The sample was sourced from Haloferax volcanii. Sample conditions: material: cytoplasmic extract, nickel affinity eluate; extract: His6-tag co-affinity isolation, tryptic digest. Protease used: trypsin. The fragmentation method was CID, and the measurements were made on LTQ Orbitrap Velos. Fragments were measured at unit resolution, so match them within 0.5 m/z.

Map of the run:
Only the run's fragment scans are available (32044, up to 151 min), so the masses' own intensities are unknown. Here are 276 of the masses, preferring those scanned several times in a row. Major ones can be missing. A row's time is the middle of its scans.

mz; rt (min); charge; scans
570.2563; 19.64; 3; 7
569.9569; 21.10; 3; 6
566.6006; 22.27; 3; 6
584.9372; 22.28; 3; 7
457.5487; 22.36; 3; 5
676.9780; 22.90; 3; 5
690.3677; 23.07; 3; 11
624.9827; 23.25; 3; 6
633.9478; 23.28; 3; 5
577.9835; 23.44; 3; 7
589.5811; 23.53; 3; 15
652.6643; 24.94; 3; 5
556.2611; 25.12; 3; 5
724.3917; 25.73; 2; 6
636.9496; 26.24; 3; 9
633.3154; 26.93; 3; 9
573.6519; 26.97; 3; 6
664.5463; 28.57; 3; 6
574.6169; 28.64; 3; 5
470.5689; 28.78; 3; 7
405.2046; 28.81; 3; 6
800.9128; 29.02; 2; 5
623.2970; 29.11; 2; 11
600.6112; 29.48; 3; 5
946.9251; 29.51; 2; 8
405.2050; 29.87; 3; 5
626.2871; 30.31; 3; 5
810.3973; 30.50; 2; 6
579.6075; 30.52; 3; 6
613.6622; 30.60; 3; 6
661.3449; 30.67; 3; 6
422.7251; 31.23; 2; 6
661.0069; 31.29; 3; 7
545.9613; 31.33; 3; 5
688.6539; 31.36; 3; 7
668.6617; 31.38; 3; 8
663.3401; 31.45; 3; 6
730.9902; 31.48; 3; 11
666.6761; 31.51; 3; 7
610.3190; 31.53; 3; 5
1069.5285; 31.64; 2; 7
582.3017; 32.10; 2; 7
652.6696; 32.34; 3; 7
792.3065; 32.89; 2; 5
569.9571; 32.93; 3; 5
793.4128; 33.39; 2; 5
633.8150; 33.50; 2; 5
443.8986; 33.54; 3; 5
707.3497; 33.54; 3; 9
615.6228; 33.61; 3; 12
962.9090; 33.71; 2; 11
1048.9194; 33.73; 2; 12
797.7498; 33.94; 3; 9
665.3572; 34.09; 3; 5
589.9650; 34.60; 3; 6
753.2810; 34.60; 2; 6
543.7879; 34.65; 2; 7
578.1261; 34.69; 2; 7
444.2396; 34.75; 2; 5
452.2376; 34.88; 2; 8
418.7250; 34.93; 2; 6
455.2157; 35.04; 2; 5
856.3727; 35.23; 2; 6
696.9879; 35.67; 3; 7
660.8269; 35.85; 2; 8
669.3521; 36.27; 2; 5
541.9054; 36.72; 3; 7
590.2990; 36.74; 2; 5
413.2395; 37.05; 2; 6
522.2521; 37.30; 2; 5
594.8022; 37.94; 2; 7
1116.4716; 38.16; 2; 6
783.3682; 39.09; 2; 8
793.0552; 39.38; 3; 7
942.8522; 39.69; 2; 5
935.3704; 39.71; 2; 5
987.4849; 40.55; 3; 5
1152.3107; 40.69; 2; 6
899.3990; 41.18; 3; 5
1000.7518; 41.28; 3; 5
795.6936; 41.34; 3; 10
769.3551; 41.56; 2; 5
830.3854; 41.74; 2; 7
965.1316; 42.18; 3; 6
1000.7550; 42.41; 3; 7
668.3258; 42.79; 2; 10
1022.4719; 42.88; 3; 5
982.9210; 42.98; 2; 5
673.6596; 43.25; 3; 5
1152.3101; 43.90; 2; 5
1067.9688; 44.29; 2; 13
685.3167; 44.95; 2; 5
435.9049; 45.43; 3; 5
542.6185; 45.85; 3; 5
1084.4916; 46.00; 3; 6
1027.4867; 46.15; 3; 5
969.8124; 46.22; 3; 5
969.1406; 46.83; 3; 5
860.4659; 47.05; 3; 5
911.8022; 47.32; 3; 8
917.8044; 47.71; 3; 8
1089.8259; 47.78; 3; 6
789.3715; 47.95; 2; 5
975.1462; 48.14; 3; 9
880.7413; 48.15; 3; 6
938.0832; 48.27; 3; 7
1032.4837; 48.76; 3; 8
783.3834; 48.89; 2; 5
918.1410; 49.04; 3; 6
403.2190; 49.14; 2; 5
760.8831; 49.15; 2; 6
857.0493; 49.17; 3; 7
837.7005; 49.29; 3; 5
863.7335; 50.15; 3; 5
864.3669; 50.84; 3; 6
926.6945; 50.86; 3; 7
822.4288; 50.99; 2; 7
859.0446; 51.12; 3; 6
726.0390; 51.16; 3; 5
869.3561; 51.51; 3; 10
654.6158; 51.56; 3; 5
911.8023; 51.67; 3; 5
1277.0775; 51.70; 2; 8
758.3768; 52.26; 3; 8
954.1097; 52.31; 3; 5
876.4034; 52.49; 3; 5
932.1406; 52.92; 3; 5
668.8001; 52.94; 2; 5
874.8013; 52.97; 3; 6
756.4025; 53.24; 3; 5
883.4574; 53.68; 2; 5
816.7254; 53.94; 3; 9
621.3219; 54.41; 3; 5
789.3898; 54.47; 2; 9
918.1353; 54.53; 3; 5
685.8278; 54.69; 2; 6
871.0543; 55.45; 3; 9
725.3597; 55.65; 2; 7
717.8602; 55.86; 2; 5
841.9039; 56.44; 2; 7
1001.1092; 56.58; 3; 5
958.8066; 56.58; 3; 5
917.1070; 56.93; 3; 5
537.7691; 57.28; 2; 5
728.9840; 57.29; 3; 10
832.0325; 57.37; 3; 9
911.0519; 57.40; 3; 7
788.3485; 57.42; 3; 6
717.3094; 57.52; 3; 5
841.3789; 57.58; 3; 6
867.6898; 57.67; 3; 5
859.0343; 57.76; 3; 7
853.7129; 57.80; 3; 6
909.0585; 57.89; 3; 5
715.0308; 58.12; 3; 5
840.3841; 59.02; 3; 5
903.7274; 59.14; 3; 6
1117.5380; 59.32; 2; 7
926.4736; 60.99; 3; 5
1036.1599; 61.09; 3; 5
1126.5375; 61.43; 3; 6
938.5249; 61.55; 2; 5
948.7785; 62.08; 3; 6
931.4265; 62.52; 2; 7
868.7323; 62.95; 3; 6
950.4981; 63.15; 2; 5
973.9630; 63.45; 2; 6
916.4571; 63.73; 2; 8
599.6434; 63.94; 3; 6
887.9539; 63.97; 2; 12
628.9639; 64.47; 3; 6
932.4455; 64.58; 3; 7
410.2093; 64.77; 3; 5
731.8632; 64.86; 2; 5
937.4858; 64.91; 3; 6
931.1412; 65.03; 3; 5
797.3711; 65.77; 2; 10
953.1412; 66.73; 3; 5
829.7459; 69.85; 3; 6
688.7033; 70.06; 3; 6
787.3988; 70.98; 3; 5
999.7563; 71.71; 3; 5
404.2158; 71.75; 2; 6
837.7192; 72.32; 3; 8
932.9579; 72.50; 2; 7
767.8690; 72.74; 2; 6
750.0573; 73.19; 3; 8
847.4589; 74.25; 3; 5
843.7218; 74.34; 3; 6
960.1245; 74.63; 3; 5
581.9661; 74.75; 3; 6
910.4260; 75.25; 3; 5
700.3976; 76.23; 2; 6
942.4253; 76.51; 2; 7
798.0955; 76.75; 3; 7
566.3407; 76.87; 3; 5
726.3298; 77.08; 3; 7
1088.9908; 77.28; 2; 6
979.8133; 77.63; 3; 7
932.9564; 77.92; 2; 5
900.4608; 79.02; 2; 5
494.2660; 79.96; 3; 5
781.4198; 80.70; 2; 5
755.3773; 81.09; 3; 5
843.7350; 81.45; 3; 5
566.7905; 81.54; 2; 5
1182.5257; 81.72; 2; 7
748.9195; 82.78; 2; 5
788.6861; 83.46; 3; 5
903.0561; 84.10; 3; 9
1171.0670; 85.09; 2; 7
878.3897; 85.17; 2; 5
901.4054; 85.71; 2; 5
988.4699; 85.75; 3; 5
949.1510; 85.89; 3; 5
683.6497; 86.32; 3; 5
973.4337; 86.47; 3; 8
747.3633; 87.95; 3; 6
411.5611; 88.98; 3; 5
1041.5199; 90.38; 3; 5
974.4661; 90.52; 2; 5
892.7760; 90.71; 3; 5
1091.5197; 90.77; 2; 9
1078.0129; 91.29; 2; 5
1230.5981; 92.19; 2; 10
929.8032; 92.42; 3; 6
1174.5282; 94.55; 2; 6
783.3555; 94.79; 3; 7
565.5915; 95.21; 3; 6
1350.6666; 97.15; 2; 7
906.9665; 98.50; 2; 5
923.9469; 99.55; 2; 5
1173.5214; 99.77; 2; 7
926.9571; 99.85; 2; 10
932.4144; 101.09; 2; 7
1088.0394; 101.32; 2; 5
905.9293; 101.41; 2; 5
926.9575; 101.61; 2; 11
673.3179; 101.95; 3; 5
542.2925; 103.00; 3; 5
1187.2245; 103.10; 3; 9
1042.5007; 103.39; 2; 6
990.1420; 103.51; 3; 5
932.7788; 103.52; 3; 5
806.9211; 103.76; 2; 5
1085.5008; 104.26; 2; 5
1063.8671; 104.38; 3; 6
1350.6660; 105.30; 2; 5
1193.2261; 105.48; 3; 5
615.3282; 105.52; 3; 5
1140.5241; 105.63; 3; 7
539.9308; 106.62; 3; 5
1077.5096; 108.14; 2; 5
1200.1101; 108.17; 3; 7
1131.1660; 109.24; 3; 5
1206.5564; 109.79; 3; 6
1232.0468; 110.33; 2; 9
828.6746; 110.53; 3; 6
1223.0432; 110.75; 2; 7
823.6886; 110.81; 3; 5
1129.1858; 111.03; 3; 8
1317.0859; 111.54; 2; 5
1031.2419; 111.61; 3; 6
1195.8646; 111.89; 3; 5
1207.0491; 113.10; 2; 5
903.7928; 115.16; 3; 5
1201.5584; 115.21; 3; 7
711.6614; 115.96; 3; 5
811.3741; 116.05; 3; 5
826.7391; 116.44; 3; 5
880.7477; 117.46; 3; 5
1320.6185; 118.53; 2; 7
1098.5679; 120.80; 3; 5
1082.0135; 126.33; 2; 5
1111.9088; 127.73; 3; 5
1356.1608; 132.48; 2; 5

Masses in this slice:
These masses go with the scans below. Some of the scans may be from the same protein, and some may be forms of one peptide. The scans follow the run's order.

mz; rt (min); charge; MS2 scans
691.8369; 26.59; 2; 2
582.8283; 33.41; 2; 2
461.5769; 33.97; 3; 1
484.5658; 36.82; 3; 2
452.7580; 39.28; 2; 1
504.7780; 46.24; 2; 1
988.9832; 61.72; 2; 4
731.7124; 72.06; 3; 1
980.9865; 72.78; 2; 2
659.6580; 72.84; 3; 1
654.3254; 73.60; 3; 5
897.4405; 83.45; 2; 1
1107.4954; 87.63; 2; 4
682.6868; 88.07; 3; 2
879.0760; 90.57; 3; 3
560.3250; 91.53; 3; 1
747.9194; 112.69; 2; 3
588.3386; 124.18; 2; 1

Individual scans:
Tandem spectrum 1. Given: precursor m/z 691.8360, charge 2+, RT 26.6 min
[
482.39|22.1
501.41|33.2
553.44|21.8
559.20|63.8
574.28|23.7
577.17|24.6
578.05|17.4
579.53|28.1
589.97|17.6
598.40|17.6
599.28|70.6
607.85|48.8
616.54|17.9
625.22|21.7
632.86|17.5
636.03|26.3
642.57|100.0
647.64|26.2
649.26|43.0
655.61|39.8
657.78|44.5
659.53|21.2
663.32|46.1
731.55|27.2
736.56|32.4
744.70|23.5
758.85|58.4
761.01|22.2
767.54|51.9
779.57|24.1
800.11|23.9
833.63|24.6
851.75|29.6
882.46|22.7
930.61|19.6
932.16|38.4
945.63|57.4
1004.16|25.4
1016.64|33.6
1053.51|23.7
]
Matches:
* AASHADVDDGVVAR (prob. 80%)
Source protein: Glutamate dehydrogenase (FQA18_07225, A0A6C0URB0), if the peptide is right
Ions assigned: y5+ 501.41, b6+ 553.44, y6+ 616.54, y7+ 731.55, b8+ 767.54, b9+ 882.46, y9+ 945.63, y10+ 1016.64

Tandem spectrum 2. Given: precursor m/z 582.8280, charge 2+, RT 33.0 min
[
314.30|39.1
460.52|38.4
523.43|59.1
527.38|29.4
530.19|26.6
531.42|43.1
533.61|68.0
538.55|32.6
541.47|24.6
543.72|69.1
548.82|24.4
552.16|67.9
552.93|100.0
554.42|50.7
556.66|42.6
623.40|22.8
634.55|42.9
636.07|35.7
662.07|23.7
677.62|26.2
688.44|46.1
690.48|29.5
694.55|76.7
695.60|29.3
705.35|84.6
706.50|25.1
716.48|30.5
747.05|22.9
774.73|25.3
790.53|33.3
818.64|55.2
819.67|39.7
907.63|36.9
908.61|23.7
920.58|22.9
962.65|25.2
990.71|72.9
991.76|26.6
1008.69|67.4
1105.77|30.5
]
Matches:
* RTNVYAITAR (prob. 99%)
Source protein: Helix-turn-helix transcriptional regulator (G3A49_08225, A0A6C0V1U2)
Ions assigned: y4+ 460.52, y5+ 531.42, b5+ 634.55, y6+ 694.55, y6+ 13C 695.60, b7+ 818.64, y8+ 907.63, y8+ 13C 908.61, a9+ 962.65, b9+ 990.71, b9+ 13C 991.76, y9+ 1008.69

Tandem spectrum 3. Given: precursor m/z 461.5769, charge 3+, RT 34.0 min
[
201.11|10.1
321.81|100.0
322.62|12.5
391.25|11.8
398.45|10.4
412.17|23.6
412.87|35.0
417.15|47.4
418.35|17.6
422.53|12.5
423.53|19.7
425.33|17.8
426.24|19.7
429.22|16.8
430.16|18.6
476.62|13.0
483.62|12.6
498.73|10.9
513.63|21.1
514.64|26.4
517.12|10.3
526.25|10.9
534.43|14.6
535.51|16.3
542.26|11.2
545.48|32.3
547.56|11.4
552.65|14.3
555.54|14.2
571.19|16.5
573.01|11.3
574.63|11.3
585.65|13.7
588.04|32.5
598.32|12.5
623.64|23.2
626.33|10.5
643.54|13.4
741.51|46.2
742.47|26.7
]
Matches:
* HAAAFGADPKLER (prob. 99%)
Source protein: Glutamate synthase large subunit (gltB, A0A8T5D2V0)
Ions assigned: y5++ 321.81, y3+ 417.15, y3+ 13C 418.35, y9++ 517.12, y4+ 545.48, y10++ 552.65, b6+ 555.54, y11++ 588.04, y12++ 623.64, b7+ 626.33, b8+ 741.51, b8+ 13C 742.47

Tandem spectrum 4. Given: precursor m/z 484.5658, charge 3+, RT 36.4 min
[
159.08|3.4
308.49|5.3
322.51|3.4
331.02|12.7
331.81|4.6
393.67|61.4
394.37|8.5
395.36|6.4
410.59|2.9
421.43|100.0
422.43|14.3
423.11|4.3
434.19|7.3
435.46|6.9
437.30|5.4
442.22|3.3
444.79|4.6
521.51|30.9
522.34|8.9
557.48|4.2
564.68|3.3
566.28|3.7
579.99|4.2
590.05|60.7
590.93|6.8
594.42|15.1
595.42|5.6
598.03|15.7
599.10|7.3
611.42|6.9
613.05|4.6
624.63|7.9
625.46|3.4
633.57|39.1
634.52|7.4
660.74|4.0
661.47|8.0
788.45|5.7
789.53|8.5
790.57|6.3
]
Matches:
* WSHAEYREAFR (prob. 99%)
Source protein: Class I SAM-dependent methyltransferase (JK351_06460, A0A8T5C9S0)
Ions assigned: y2+ 322.51, y5-H2O++ 331.02, y9+++ or y3+ 393.67, y6++ 421.43, y8++ 521.51, y9++ 590.05, b5+ 611.42, y10++ 633.57, y5-NH3+ 661.47

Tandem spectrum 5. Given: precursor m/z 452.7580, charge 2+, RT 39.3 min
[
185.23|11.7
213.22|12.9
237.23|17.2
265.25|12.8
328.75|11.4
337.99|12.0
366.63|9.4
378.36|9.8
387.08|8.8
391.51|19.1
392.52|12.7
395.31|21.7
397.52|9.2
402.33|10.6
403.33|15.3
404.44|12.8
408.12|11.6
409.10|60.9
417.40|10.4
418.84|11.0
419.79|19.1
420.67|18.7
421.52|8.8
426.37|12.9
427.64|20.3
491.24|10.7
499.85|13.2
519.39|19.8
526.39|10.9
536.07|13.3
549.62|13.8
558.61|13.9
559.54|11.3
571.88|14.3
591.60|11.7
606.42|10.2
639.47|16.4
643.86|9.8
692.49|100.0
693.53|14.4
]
Matches:
* LVTSLESR (prob. 50%)
Source protein: Glutamate synthase large subunit (gltB, A0A8T5D2V0), if the peptide is right
Ions assigned: a2+ 185.23, b2+ 213.22, y3+ 391.51, y5+ 591.60, y6+ 692.49, y6+ 13C 693.53

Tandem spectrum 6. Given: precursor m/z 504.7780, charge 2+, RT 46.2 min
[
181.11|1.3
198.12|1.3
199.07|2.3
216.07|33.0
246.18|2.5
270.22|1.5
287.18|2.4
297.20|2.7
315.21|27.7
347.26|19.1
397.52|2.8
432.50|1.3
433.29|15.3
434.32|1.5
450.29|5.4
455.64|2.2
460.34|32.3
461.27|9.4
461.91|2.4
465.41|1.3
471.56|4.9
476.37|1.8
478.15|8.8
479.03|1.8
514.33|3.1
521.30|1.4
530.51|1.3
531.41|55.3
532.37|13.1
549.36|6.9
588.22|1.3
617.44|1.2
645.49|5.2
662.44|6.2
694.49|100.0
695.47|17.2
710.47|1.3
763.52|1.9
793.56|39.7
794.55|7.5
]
Relative to scan 2, this peptide measures about 156.10 Da lighter. Shared peaks include that scan's y4+, y5+ and y6+. Shifted by that mass: scan 2's b5+ to 478.15 (b4+ here), b7+ to 662.44 (b6+ here).
Matches:
* TNVYAITAR (prob. 99%)
Source protein: Helix-turn-helix transcriptional regulator (G3A49_08225, A0A6C0V1U2)
Ions assigned: b2-NH3+ 199.07, b2+ 216.07, y2+ 246.18, a3+ 287.18, b3-H2O+ 297.20, b3+ 315.21, y3+ 347.26, y7++ 397.52, a4+ 450.29, y4+ 460.34, b4+ 478.15, b4+ 13C 479.03, y5-NH3+ 514.33, y5+ 531.41, y5+ 13C 532.37, b5+ 549.36, b6-NH3+ 645.49, b6+ 662.44, y6+ 694.49, y6+ 13C 695.47, y7+ 793.56, y7+ 13C 794.55

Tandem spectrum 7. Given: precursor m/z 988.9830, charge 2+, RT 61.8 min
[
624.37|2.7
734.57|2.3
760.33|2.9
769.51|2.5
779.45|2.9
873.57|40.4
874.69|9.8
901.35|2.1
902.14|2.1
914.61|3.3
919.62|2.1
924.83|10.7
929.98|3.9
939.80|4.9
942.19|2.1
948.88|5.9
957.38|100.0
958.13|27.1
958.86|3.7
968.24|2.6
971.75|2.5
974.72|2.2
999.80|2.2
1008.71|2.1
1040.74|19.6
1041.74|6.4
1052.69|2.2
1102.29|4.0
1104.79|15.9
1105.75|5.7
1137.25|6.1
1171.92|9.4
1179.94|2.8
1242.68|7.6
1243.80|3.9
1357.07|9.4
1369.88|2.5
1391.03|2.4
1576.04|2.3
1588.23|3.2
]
Matches:
* GIGRGFGLDGSPEM[+15.9949]VQNAR (prob. 90%)
Source protein: Class I SAM-dependent methyltransferase (JK351_06460, A0A8T5C9S0)
Ions assigned: y6+ 734.57, b9+ 873.57, b9+ 13C 874.69, b11-H2O+ 999.80, y10+ 1104.79, y10+ 13C 1105.75

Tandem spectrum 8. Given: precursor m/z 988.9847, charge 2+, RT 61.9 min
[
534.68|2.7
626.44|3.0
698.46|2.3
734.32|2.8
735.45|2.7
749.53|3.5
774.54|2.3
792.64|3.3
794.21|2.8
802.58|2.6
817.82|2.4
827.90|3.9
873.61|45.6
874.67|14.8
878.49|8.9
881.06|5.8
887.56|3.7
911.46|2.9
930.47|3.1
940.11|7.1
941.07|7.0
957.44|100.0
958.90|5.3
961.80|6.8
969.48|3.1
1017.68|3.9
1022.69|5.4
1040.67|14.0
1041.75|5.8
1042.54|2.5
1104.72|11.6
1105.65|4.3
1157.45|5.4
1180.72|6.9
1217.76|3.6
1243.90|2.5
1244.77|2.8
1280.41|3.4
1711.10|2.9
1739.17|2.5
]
Same precursor as scan 7 and at about the same time. Shared peaks include that scan's b9+, y6+ and y10+.
Matches:
* GIGRGFGLDGSPEM[+15.9949]VQNAR (prob. 60%)
Source protein: Class I SAM-dependent methyltransferase (JK351_06460, A0A8T5C9S0), if the peptide is right
Ions assigned: y6+ 734.32, b9+ 873.61, b9+ 13C 874.67, b10+ 930.47, b11+ 1017.68, y10+ 1104.72, y10+ 13C 1105.65, b13+ 1243.90

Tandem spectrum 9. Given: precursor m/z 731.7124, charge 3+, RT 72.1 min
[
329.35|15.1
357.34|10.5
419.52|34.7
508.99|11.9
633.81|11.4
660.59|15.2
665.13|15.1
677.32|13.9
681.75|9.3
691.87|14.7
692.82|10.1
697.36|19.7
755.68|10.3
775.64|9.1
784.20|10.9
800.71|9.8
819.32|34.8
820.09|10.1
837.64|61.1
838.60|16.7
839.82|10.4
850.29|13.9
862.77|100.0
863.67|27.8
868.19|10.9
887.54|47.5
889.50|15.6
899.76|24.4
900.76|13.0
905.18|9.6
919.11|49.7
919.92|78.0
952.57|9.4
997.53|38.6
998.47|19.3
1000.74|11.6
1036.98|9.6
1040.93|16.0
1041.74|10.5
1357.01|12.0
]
Matches:
* LSGVLSQDATRIDPGHELER (prob. 90%)
Source protein: phosphoenolpyruvate carboxylase (ppc, A0A8T5CJC9)
Ions assigned: b4+ 357.34, y7++ 419.52, y12++ 697.36, y14++ 819.32, y7+ 837.64, y7+ 13C 838.60, y15++ 862.77, y16++ 919.11, y8+ 952.57, y19++ 1040.93

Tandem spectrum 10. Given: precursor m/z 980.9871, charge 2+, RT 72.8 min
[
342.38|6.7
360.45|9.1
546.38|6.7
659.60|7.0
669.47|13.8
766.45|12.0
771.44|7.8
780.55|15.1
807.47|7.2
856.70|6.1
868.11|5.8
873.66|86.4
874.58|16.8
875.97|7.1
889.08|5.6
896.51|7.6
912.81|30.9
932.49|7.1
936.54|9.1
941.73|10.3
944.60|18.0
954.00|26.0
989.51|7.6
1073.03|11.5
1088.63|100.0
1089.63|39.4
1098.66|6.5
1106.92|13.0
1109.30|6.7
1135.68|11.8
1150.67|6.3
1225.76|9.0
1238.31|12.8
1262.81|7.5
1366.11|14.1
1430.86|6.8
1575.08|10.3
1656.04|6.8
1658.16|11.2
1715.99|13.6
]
Matches:
* GIGRGFGLDGSPEMVQNAR (prob. 60%)
Source protein: Class I SAM-dependent methyltransferase (JK351_06460, A0A8T5C9S0), if the peptide is right
Ions assigned: y3-H2O+ 342.38, y3+ 360.45, y15-H2O++ 780.55, b9-NH3+ 856.70, b9+ 873.66, b9+ 13C 874.58, y8+ 944.60, y10+ 1088.63, y10+ 13C 1089.63, b13-H2O+ 1225.76, b17+ 1715.99

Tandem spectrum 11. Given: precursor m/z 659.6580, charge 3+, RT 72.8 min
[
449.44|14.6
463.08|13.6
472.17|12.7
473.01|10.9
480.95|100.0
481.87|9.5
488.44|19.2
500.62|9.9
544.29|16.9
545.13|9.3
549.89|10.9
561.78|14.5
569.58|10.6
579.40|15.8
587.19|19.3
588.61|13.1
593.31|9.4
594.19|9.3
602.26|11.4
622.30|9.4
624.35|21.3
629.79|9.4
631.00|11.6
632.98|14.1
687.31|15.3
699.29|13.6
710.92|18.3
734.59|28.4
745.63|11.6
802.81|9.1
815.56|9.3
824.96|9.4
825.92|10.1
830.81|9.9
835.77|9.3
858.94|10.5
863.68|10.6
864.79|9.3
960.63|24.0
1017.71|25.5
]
Matches:
* GIGRGFGLDGSPEM[+15.9949]VQNAR (prob. 90%)
Source protein: Class I SAM-dependent methyltransferase (JK351_06460, A0A8T5C9S0)
Ions assigned: y8++ 480.95, y4+ 488.44, b6+ 588.61, y6+ 734.59, b15++ 745.63, y7+ 863.68, y8+ 960.63, b11+ 1017.71

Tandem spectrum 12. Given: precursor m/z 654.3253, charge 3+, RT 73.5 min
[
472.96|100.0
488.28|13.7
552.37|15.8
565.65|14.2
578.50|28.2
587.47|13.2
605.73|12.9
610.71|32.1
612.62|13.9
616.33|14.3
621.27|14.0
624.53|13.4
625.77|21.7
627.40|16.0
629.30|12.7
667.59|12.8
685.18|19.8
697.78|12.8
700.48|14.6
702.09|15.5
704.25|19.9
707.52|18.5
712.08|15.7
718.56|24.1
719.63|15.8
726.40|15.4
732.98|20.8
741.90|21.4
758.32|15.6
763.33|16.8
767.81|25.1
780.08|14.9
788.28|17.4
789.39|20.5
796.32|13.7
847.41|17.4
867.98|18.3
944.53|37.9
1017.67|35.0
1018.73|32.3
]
Relative to scan 11, the neutral mass is about 16.00 Da lighter. The peaks in common include that scan's b11+ and y4+. Moved by the same mass, divided by the ion's charge: that scan's y6+ to 718.56, y7+ to 847.41, y8+ to 944.53, y8++ to 472.96.
Matches:
* GIGRGFGLDGSPEMVQNAR (prob. 90%)
Source protein: Class I SAM-dependent methyltransferase (JK351_06460, A0A8T5C9S0)
Ions assigned: y8++ 472.96, y4+ 488.28, y5+ 587.47, b7-H2O+ 627.40, y6-H2O+ 700.48, y6+ 718.56, b8+ 758.32, y15++ 789.39, y7+ 847.41, y8+ 944.53, b11+ 1017.67

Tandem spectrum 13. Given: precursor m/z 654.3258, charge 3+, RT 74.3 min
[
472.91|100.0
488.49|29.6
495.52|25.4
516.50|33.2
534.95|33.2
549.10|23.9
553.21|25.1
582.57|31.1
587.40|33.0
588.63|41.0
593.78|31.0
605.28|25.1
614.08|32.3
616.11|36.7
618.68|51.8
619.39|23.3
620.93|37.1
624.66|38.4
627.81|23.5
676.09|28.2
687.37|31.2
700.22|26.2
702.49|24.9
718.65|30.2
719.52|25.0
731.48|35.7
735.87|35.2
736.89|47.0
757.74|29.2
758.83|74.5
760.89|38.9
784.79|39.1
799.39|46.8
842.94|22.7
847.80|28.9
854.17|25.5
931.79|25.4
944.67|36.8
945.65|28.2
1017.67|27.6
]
The same precursor as scan 12. The peaks in common include scan 12's b11+, y4+, y5+, y6+, y7+ and y8+.
Matches:
* GIGRGFGLDGSPEMVQNAR (prob. 99%)
Source protein: Class I SAM-dependent methyltransferase (JK351_06460, A0A8T5C9S0)
Ions assigned: y4+ 488.49, y9++ 516.50, b12-H2O++ 549.10, y5+ 587.40, b6+ 588.63, y6+ 718.65, b8+ 758.83, y7+ 847.80, y8+ 944.67, y8+ 13C 945.65, b11+ 1017.67

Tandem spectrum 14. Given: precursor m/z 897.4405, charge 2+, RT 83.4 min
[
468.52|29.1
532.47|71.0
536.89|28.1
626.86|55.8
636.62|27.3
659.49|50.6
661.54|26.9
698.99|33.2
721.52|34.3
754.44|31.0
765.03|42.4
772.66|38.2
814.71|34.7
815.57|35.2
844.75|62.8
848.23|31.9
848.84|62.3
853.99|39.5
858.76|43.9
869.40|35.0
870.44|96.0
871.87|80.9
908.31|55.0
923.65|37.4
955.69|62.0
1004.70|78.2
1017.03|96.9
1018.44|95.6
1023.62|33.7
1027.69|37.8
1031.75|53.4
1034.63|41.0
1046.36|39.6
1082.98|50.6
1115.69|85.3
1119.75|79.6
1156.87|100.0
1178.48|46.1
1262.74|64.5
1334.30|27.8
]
Matches:
* TGAEQVADVYVEPLM[+15.9949]R (prob. 90%)
Source protein: phosphoenolpyruvate carboxylase (ppc, A0A8T5CJC9)
Ions assigned: y4+ 532.47, y5+ 661.54, b8-H2O+ 754.44, y7+ 923.65, b10+ 1034.63, b11-H2O+ 1115.69, b12+ 1262.74

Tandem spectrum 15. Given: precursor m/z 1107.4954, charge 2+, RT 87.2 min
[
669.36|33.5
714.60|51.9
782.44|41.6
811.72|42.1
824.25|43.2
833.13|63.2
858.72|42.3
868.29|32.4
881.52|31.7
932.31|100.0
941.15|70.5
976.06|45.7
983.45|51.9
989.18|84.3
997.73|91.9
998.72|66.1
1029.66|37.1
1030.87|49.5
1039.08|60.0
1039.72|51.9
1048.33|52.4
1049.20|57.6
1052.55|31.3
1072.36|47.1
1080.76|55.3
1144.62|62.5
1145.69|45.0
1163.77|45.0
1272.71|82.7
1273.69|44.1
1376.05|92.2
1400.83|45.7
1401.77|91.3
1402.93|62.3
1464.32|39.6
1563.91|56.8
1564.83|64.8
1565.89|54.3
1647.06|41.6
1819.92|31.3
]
Matches:
* EIEARDDWEQQYTSELTT (prob. 99%)
Source protein: Helix-turn-helix transcriptional regulator (G3A49_08225, A0A6C0V1U2)
Ions assigned: b6+ 714.60, b16++ or b8-H2O+ 997.73, b17++ 1048.33, b9+ 1144.62, b9+ 13C 1145.69, b10+ 1272.71, b10+ 13C 1273.69, b11+ 1400.83, b12+ 1563.91, b12+ 13C 1564.83

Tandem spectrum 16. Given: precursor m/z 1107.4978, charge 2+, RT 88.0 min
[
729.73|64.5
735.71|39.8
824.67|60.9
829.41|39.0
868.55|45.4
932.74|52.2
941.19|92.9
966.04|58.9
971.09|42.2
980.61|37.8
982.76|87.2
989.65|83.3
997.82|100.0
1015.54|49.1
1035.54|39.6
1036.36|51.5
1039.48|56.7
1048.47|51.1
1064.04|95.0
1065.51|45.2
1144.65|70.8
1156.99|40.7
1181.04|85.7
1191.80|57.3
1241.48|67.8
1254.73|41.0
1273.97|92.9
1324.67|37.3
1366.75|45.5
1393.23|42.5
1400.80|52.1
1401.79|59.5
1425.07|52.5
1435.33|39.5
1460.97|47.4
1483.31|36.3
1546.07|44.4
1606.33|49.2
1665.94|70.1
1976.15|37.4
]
Matches:
* EIEARDDWEQQYTSELTT (prob. 90%)
Source protein: Helix-turn-helix transcriptional regulator (G3A49_08225, A0A6C0V1U2)
Ions assigned: b7+ 829.41, b15++ 941.19, b8+ 1015.54, b9+ 1144.65, b11+ 1400.80

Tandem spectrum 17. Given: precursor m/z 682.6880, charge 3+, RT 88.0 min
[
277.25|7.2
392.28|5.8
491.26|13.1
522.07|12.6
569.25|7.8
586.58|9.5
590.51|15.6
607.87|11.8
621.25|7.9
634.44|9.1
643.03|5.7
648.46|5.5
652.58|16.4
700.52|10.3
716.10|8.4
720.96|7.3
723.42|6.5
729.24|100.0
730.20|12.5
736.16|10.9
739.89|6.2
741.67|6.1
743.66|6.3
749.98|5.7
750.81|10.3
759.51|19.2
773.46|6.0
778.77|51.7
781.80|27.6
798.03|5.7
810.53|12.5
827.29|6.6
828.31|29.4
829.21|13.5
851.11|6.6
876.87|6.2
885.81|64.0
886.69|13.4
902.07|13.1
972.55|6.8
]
Matches:
* LYDVVGDLEPERESVVAR (prob. 99%)
Source protein: phosphoenolpyruvate carboxylase (ppc, A0A8T5CJC9)
Ions assigned: b2+ 277.25, b3+ 392.28, b4+ 491.26, y9++ 522.07, y10++ 586.58, b5+ 590.51, y11++ 643.03, y12++ 700.52, y13++ 729.24, y14++ 778.77, y15++ 828.31, y16++ 885.81

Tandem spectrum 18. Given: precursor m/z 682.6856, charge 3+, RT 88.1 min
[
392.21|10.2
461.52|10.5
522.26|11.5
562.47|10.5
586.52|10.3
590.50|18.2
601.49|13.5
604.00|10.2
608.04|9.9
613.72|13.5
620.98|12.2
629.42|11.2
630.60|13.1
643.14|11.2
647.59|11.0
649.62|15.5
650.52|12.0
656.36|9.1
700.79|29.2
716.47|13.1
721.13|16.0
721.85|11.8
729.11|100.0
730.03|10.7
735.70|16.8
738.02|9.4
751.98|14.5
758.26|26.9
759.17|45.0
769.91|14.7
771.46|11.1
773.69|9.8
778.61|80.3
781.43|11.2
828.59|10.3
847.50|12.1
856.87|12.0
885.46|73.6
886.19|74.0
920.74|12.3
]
Same precursor as scan 17 and at about the same time. Shared peaks include scan 17's b3+, y10++, y11++, y13++, y14++ and y16++.
Matches:
* LYDVVGDLEPERESVVAR (prob. 99%)
Source protein: phosphoenolpyruvate carboxylase (ppc, A0A8T5CJC9)
Ions assigned: b3+ 392.21, y10++ 586.52, b6-H2O+ 629.42, y11++ 643.14, y13++ 729.11, y14++ 778.61, y16++ 885.46

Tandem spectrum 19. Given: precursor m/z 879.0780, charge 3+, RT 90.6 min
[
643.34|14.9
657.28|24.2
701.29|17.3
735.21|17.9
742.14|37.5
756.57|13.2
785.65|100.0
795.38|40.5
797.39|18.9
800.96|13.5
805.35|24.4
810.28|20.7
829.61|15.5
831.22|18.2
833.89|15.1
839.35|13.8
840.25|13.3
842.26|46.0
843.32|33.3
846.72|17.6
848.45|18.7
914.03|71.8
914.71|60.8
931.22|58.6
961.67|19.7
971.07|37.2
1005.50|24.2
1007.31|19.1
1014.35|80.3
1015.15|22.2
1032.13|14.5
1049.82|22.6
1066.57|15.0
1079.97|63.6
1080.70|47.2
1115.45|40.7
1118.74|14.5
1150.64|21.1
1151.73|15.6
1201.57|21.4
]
Matches:
* FSTAAMSLGSLSPEAHENNSIAMNR (prob. 90%)
Source protein: Glutamate synthase large subunit (gltB, A0A8T5D2V0)
Ions assigned: y13++ 742.14, y14++ 785.65, y7+ 805.35, y15++ 842.26, b9-H2O+ 848.45, y17++ 914.03, y19++ 1014.35, b11+ 1066.57, y20++ 1079.97, y21++ 1115.45, y22++ 1150.64, y23++ 1201.57

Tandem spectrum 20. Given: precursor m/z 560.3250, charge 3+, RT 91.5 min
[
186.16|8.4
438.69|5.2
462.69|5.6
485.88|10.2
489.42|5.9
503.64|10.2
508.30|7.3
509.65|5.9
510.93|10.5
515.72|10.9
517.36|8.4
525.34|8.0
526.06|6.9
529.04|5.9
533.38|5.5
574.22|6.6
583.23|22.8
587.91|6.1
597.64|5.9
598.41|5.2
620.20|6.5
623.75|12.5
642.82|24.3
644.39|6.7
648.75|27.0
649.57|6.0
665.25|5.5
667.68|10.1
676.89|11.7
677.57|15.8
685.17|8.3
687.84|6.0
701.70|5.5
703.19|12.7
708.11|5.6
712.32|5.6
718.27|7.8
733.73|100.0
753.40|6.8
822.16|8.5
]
Matches:
* NVLGPVREGDILQLR (prob. 75%)
Source protein: Small ribosomal subunit protein eS28 (rps28e, A0A558GD73), if the peptide is right
Ions assigned: a2+ 186.16, y11++ 648.75, y12++ 676.89, y13++ 733.73

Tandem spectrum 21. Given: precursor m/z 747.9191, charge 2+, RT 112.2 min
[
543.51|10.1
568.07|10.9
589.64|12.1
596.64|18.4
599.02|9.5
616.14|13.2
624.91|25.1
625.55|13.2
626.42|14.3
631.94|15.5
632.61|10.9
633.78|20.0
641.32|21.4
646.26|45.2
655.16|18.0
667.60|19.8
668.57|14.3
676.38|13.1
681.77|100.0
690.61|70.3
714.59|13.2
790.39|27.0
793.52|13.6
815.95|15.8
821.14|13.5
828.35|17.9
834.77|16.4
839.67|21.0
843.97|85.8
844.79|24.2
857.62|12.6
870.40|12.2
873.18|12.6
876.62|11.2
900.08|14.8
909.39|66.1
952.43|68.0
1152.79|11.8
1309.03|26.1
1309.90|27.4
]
Matches:
* YRTFGTLLTVGVAP (prob. 99%)
Source protein: Class I SAM-dependent methyltransferase (JK351_06460, A0A8T5C9S0)
Ions assigned: y6+ 543.51, b5+ 625.55, b12++ 655.16, b13++ 690.61, b7+ 839.67, y9+ 870.40, b8+ 952.43, b10+ 1152.79

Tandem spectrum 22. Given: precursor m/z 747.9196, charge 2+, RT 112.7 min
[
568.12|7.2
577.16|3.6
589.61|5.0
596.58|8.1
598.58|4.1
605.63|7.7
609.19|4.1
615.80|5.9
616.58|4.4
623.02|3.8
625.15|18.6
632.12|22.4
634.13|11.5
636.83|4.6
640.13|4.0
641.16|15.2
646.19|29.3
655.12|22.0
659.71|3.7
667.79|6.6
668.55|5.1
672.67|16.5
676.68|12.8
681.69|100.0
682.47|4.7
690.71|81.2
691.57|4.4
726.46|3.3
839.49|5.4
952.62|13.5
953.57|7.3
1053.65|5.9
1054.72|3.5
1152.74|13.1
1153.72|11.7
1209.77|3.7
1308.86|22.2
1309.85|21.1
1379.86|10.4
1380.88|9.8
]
Same precursor as scan 21. The peaks in common include scan 21's b7+, b8+, b10+, b12++ and b13++.
Matches:
* YRTFGTLLTVGVAP (prob. 99%)
Source protein: Class I SAM-dependent methyltransferase (JK351_06460, A0A8T5C9S0)
Ions assigned: b11-H2O++ 596.58, b12++ 655.12, b13-H2O++ 681.69, b13++ 690.71, b6+ 726.46, b7+ 839.49, b8+ 952.62, b8+ 13C 953.57, b9+ 1053.65, b9+ 13C 1054.72, b10+ 1152.74, b10+ 13C 1153.72, b11+ 1209.77, b12+ 1308.86, b12+ 13C 1309.85, b13+ 1379.86, b13+ 13C 1380.88

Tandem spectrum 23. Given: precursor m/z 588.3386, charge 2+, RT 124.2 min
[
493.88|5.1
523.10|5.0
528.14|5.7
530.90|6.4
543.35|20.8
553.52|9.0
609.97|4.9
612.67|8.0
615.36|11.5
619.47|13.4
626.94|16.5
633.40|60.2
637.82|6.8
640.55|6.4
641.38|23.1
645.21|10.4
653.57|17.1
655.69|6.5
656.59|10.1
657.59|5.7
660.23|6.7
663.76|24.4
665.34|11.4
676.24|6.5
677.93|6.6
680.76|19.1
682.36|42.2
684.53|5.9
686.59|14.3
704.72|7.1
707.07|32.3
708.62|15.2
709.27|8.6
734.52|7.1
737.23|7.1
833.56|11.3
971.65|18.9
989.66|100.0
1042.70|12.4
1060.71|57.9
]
Compared with scan 21, the neutral mass is about 319.16 Da lighter. Shared peaks include scan 21's y6+. Shifted by that mass: scan 21's b8+ to 633.40 (b6+ here), b10+ to 833.56 (b8+ here).
Matches:
* TFGTLLTVGVAP (prob. 99%)
Source protein: Class I SAM-dependent methyltransferase (JK351_06460, A0A8T5C9S0)
Ions assigned: y6+ 543.35, b6-H2O+ 615.36, b6+ 633.40, y7+ 656.59, y7+ 13C 657.59, b7+ 734.52, b8+ 833.56, b10-H2O+ 971.65, b10+ 989.66, b11-H2O+ 1042.70, b11+ 1060.71

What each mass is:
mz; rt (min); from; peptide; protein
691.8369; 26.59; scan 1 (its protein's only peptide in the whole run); AASHADVDDGVVAR (uncertain); Glutamate dehydrogenase (A0A6C0URB0), if the peptide is right (rests on one peptide)
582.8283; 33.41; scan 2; RTNVYAITAR; Helix-turn-helix transcriptional regulator (A0A6C0V1U2)
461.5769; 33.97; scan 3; HAAAFGADPKLER; gltB
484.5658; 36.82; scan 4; WSHAEYREAFR; Class I SAM-dependent methyltransferase (A0A8T5C9S0)
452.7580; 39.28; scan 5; LVTSLESR (only a guess); gltB, if the peptide is right
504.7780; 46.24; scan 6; TNVYAITAR; Helix-turn-helix transcriptional regulator (A0A6C0V1U2)
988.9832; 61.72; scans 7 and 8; GIGRGFGLDGSPEM[+15.9949]VQNAR; Class I SAM-dependent methyltransferase (A0A8T5C9S0)
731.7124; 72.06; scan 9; LSGVLSQDATRIDPGHELER; ppc
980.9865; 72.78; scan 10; GIGRGFGLDGSPEMVQNAR (uncertain); Class I SAM-dependent methyltransferase (A0A8T5C9S0), if the peptide is right
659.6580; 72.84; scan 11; GIGRGFGLDGSPEM[+15.9949]VQNAR; Class I SAM-dependent methyltransferase (A0A8T5C9S0)
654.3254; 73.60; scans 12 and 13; GIGRGFGLDGSPEMVQNAR; Class I SAM-dependent methyltransferase (A0A8T5C9S0)
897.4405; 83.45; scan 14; TGAEQVADVYVEPLM[+15.9949]R; ppc
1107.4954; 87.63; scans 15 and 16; EIEARDDWEQQYTSELTT; Helix-turn-helix transcriptional regulator (A0A6C0V1U2)
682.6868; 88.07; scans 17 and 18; LYDVVGDLEPERESVVAR; ppc
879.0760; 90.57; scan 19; FSTAAMSLGSLSPEAHENNSIAMNR; gltB
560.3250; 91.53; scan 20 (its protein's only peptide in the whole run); NVLGPVREGDILQLR (uncertain); rps28e, if the peptide is right (rests on one peptide)
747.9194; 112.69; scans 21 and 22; YRTFGTLLTVGVAP; Class I SAM-dependent methyltransferase (A0A8T5C9S0)
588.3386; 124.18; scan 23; TFGTLLTVGVAP; Class I SAM-dependent methyltransferase (A0A8T5C9S0)

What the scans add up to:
- Scans 2, 6, 15 and 16: 3 peptides of Helix-turn-helix transcriptional regulator (G3A49_08225, A0A6C0V1U2). These scans cover residues 64-73 and 77-94 of its 94 residues.
- Scans 3 and 19: 2 peptides of Glutamate synthase large subunit (gltB, A0A8T5D2V0). These scans cover residues 777-789 and 869-893 of its 1511 residues. Scan 5 may belong here too.
- Scans 4, 7, 11, 12, 13, 21, 22 and 23: 4 peptides of Class I SAM-dependent methyltransferase (JK351_06460, A0A8T5C9S0). These scans cover residues 61-79, 163-173 and 213-226 of its 226 residues. Scans 8 and 10 may belong here too.
- Scans 9, 14, 17 and 18: 3 peptides of phosphoenolpyruvate carboxylase (ppc, A0A8T5CJC9). These scans cover residues 56-73, 286-305 and 372-387 of its 897 residues.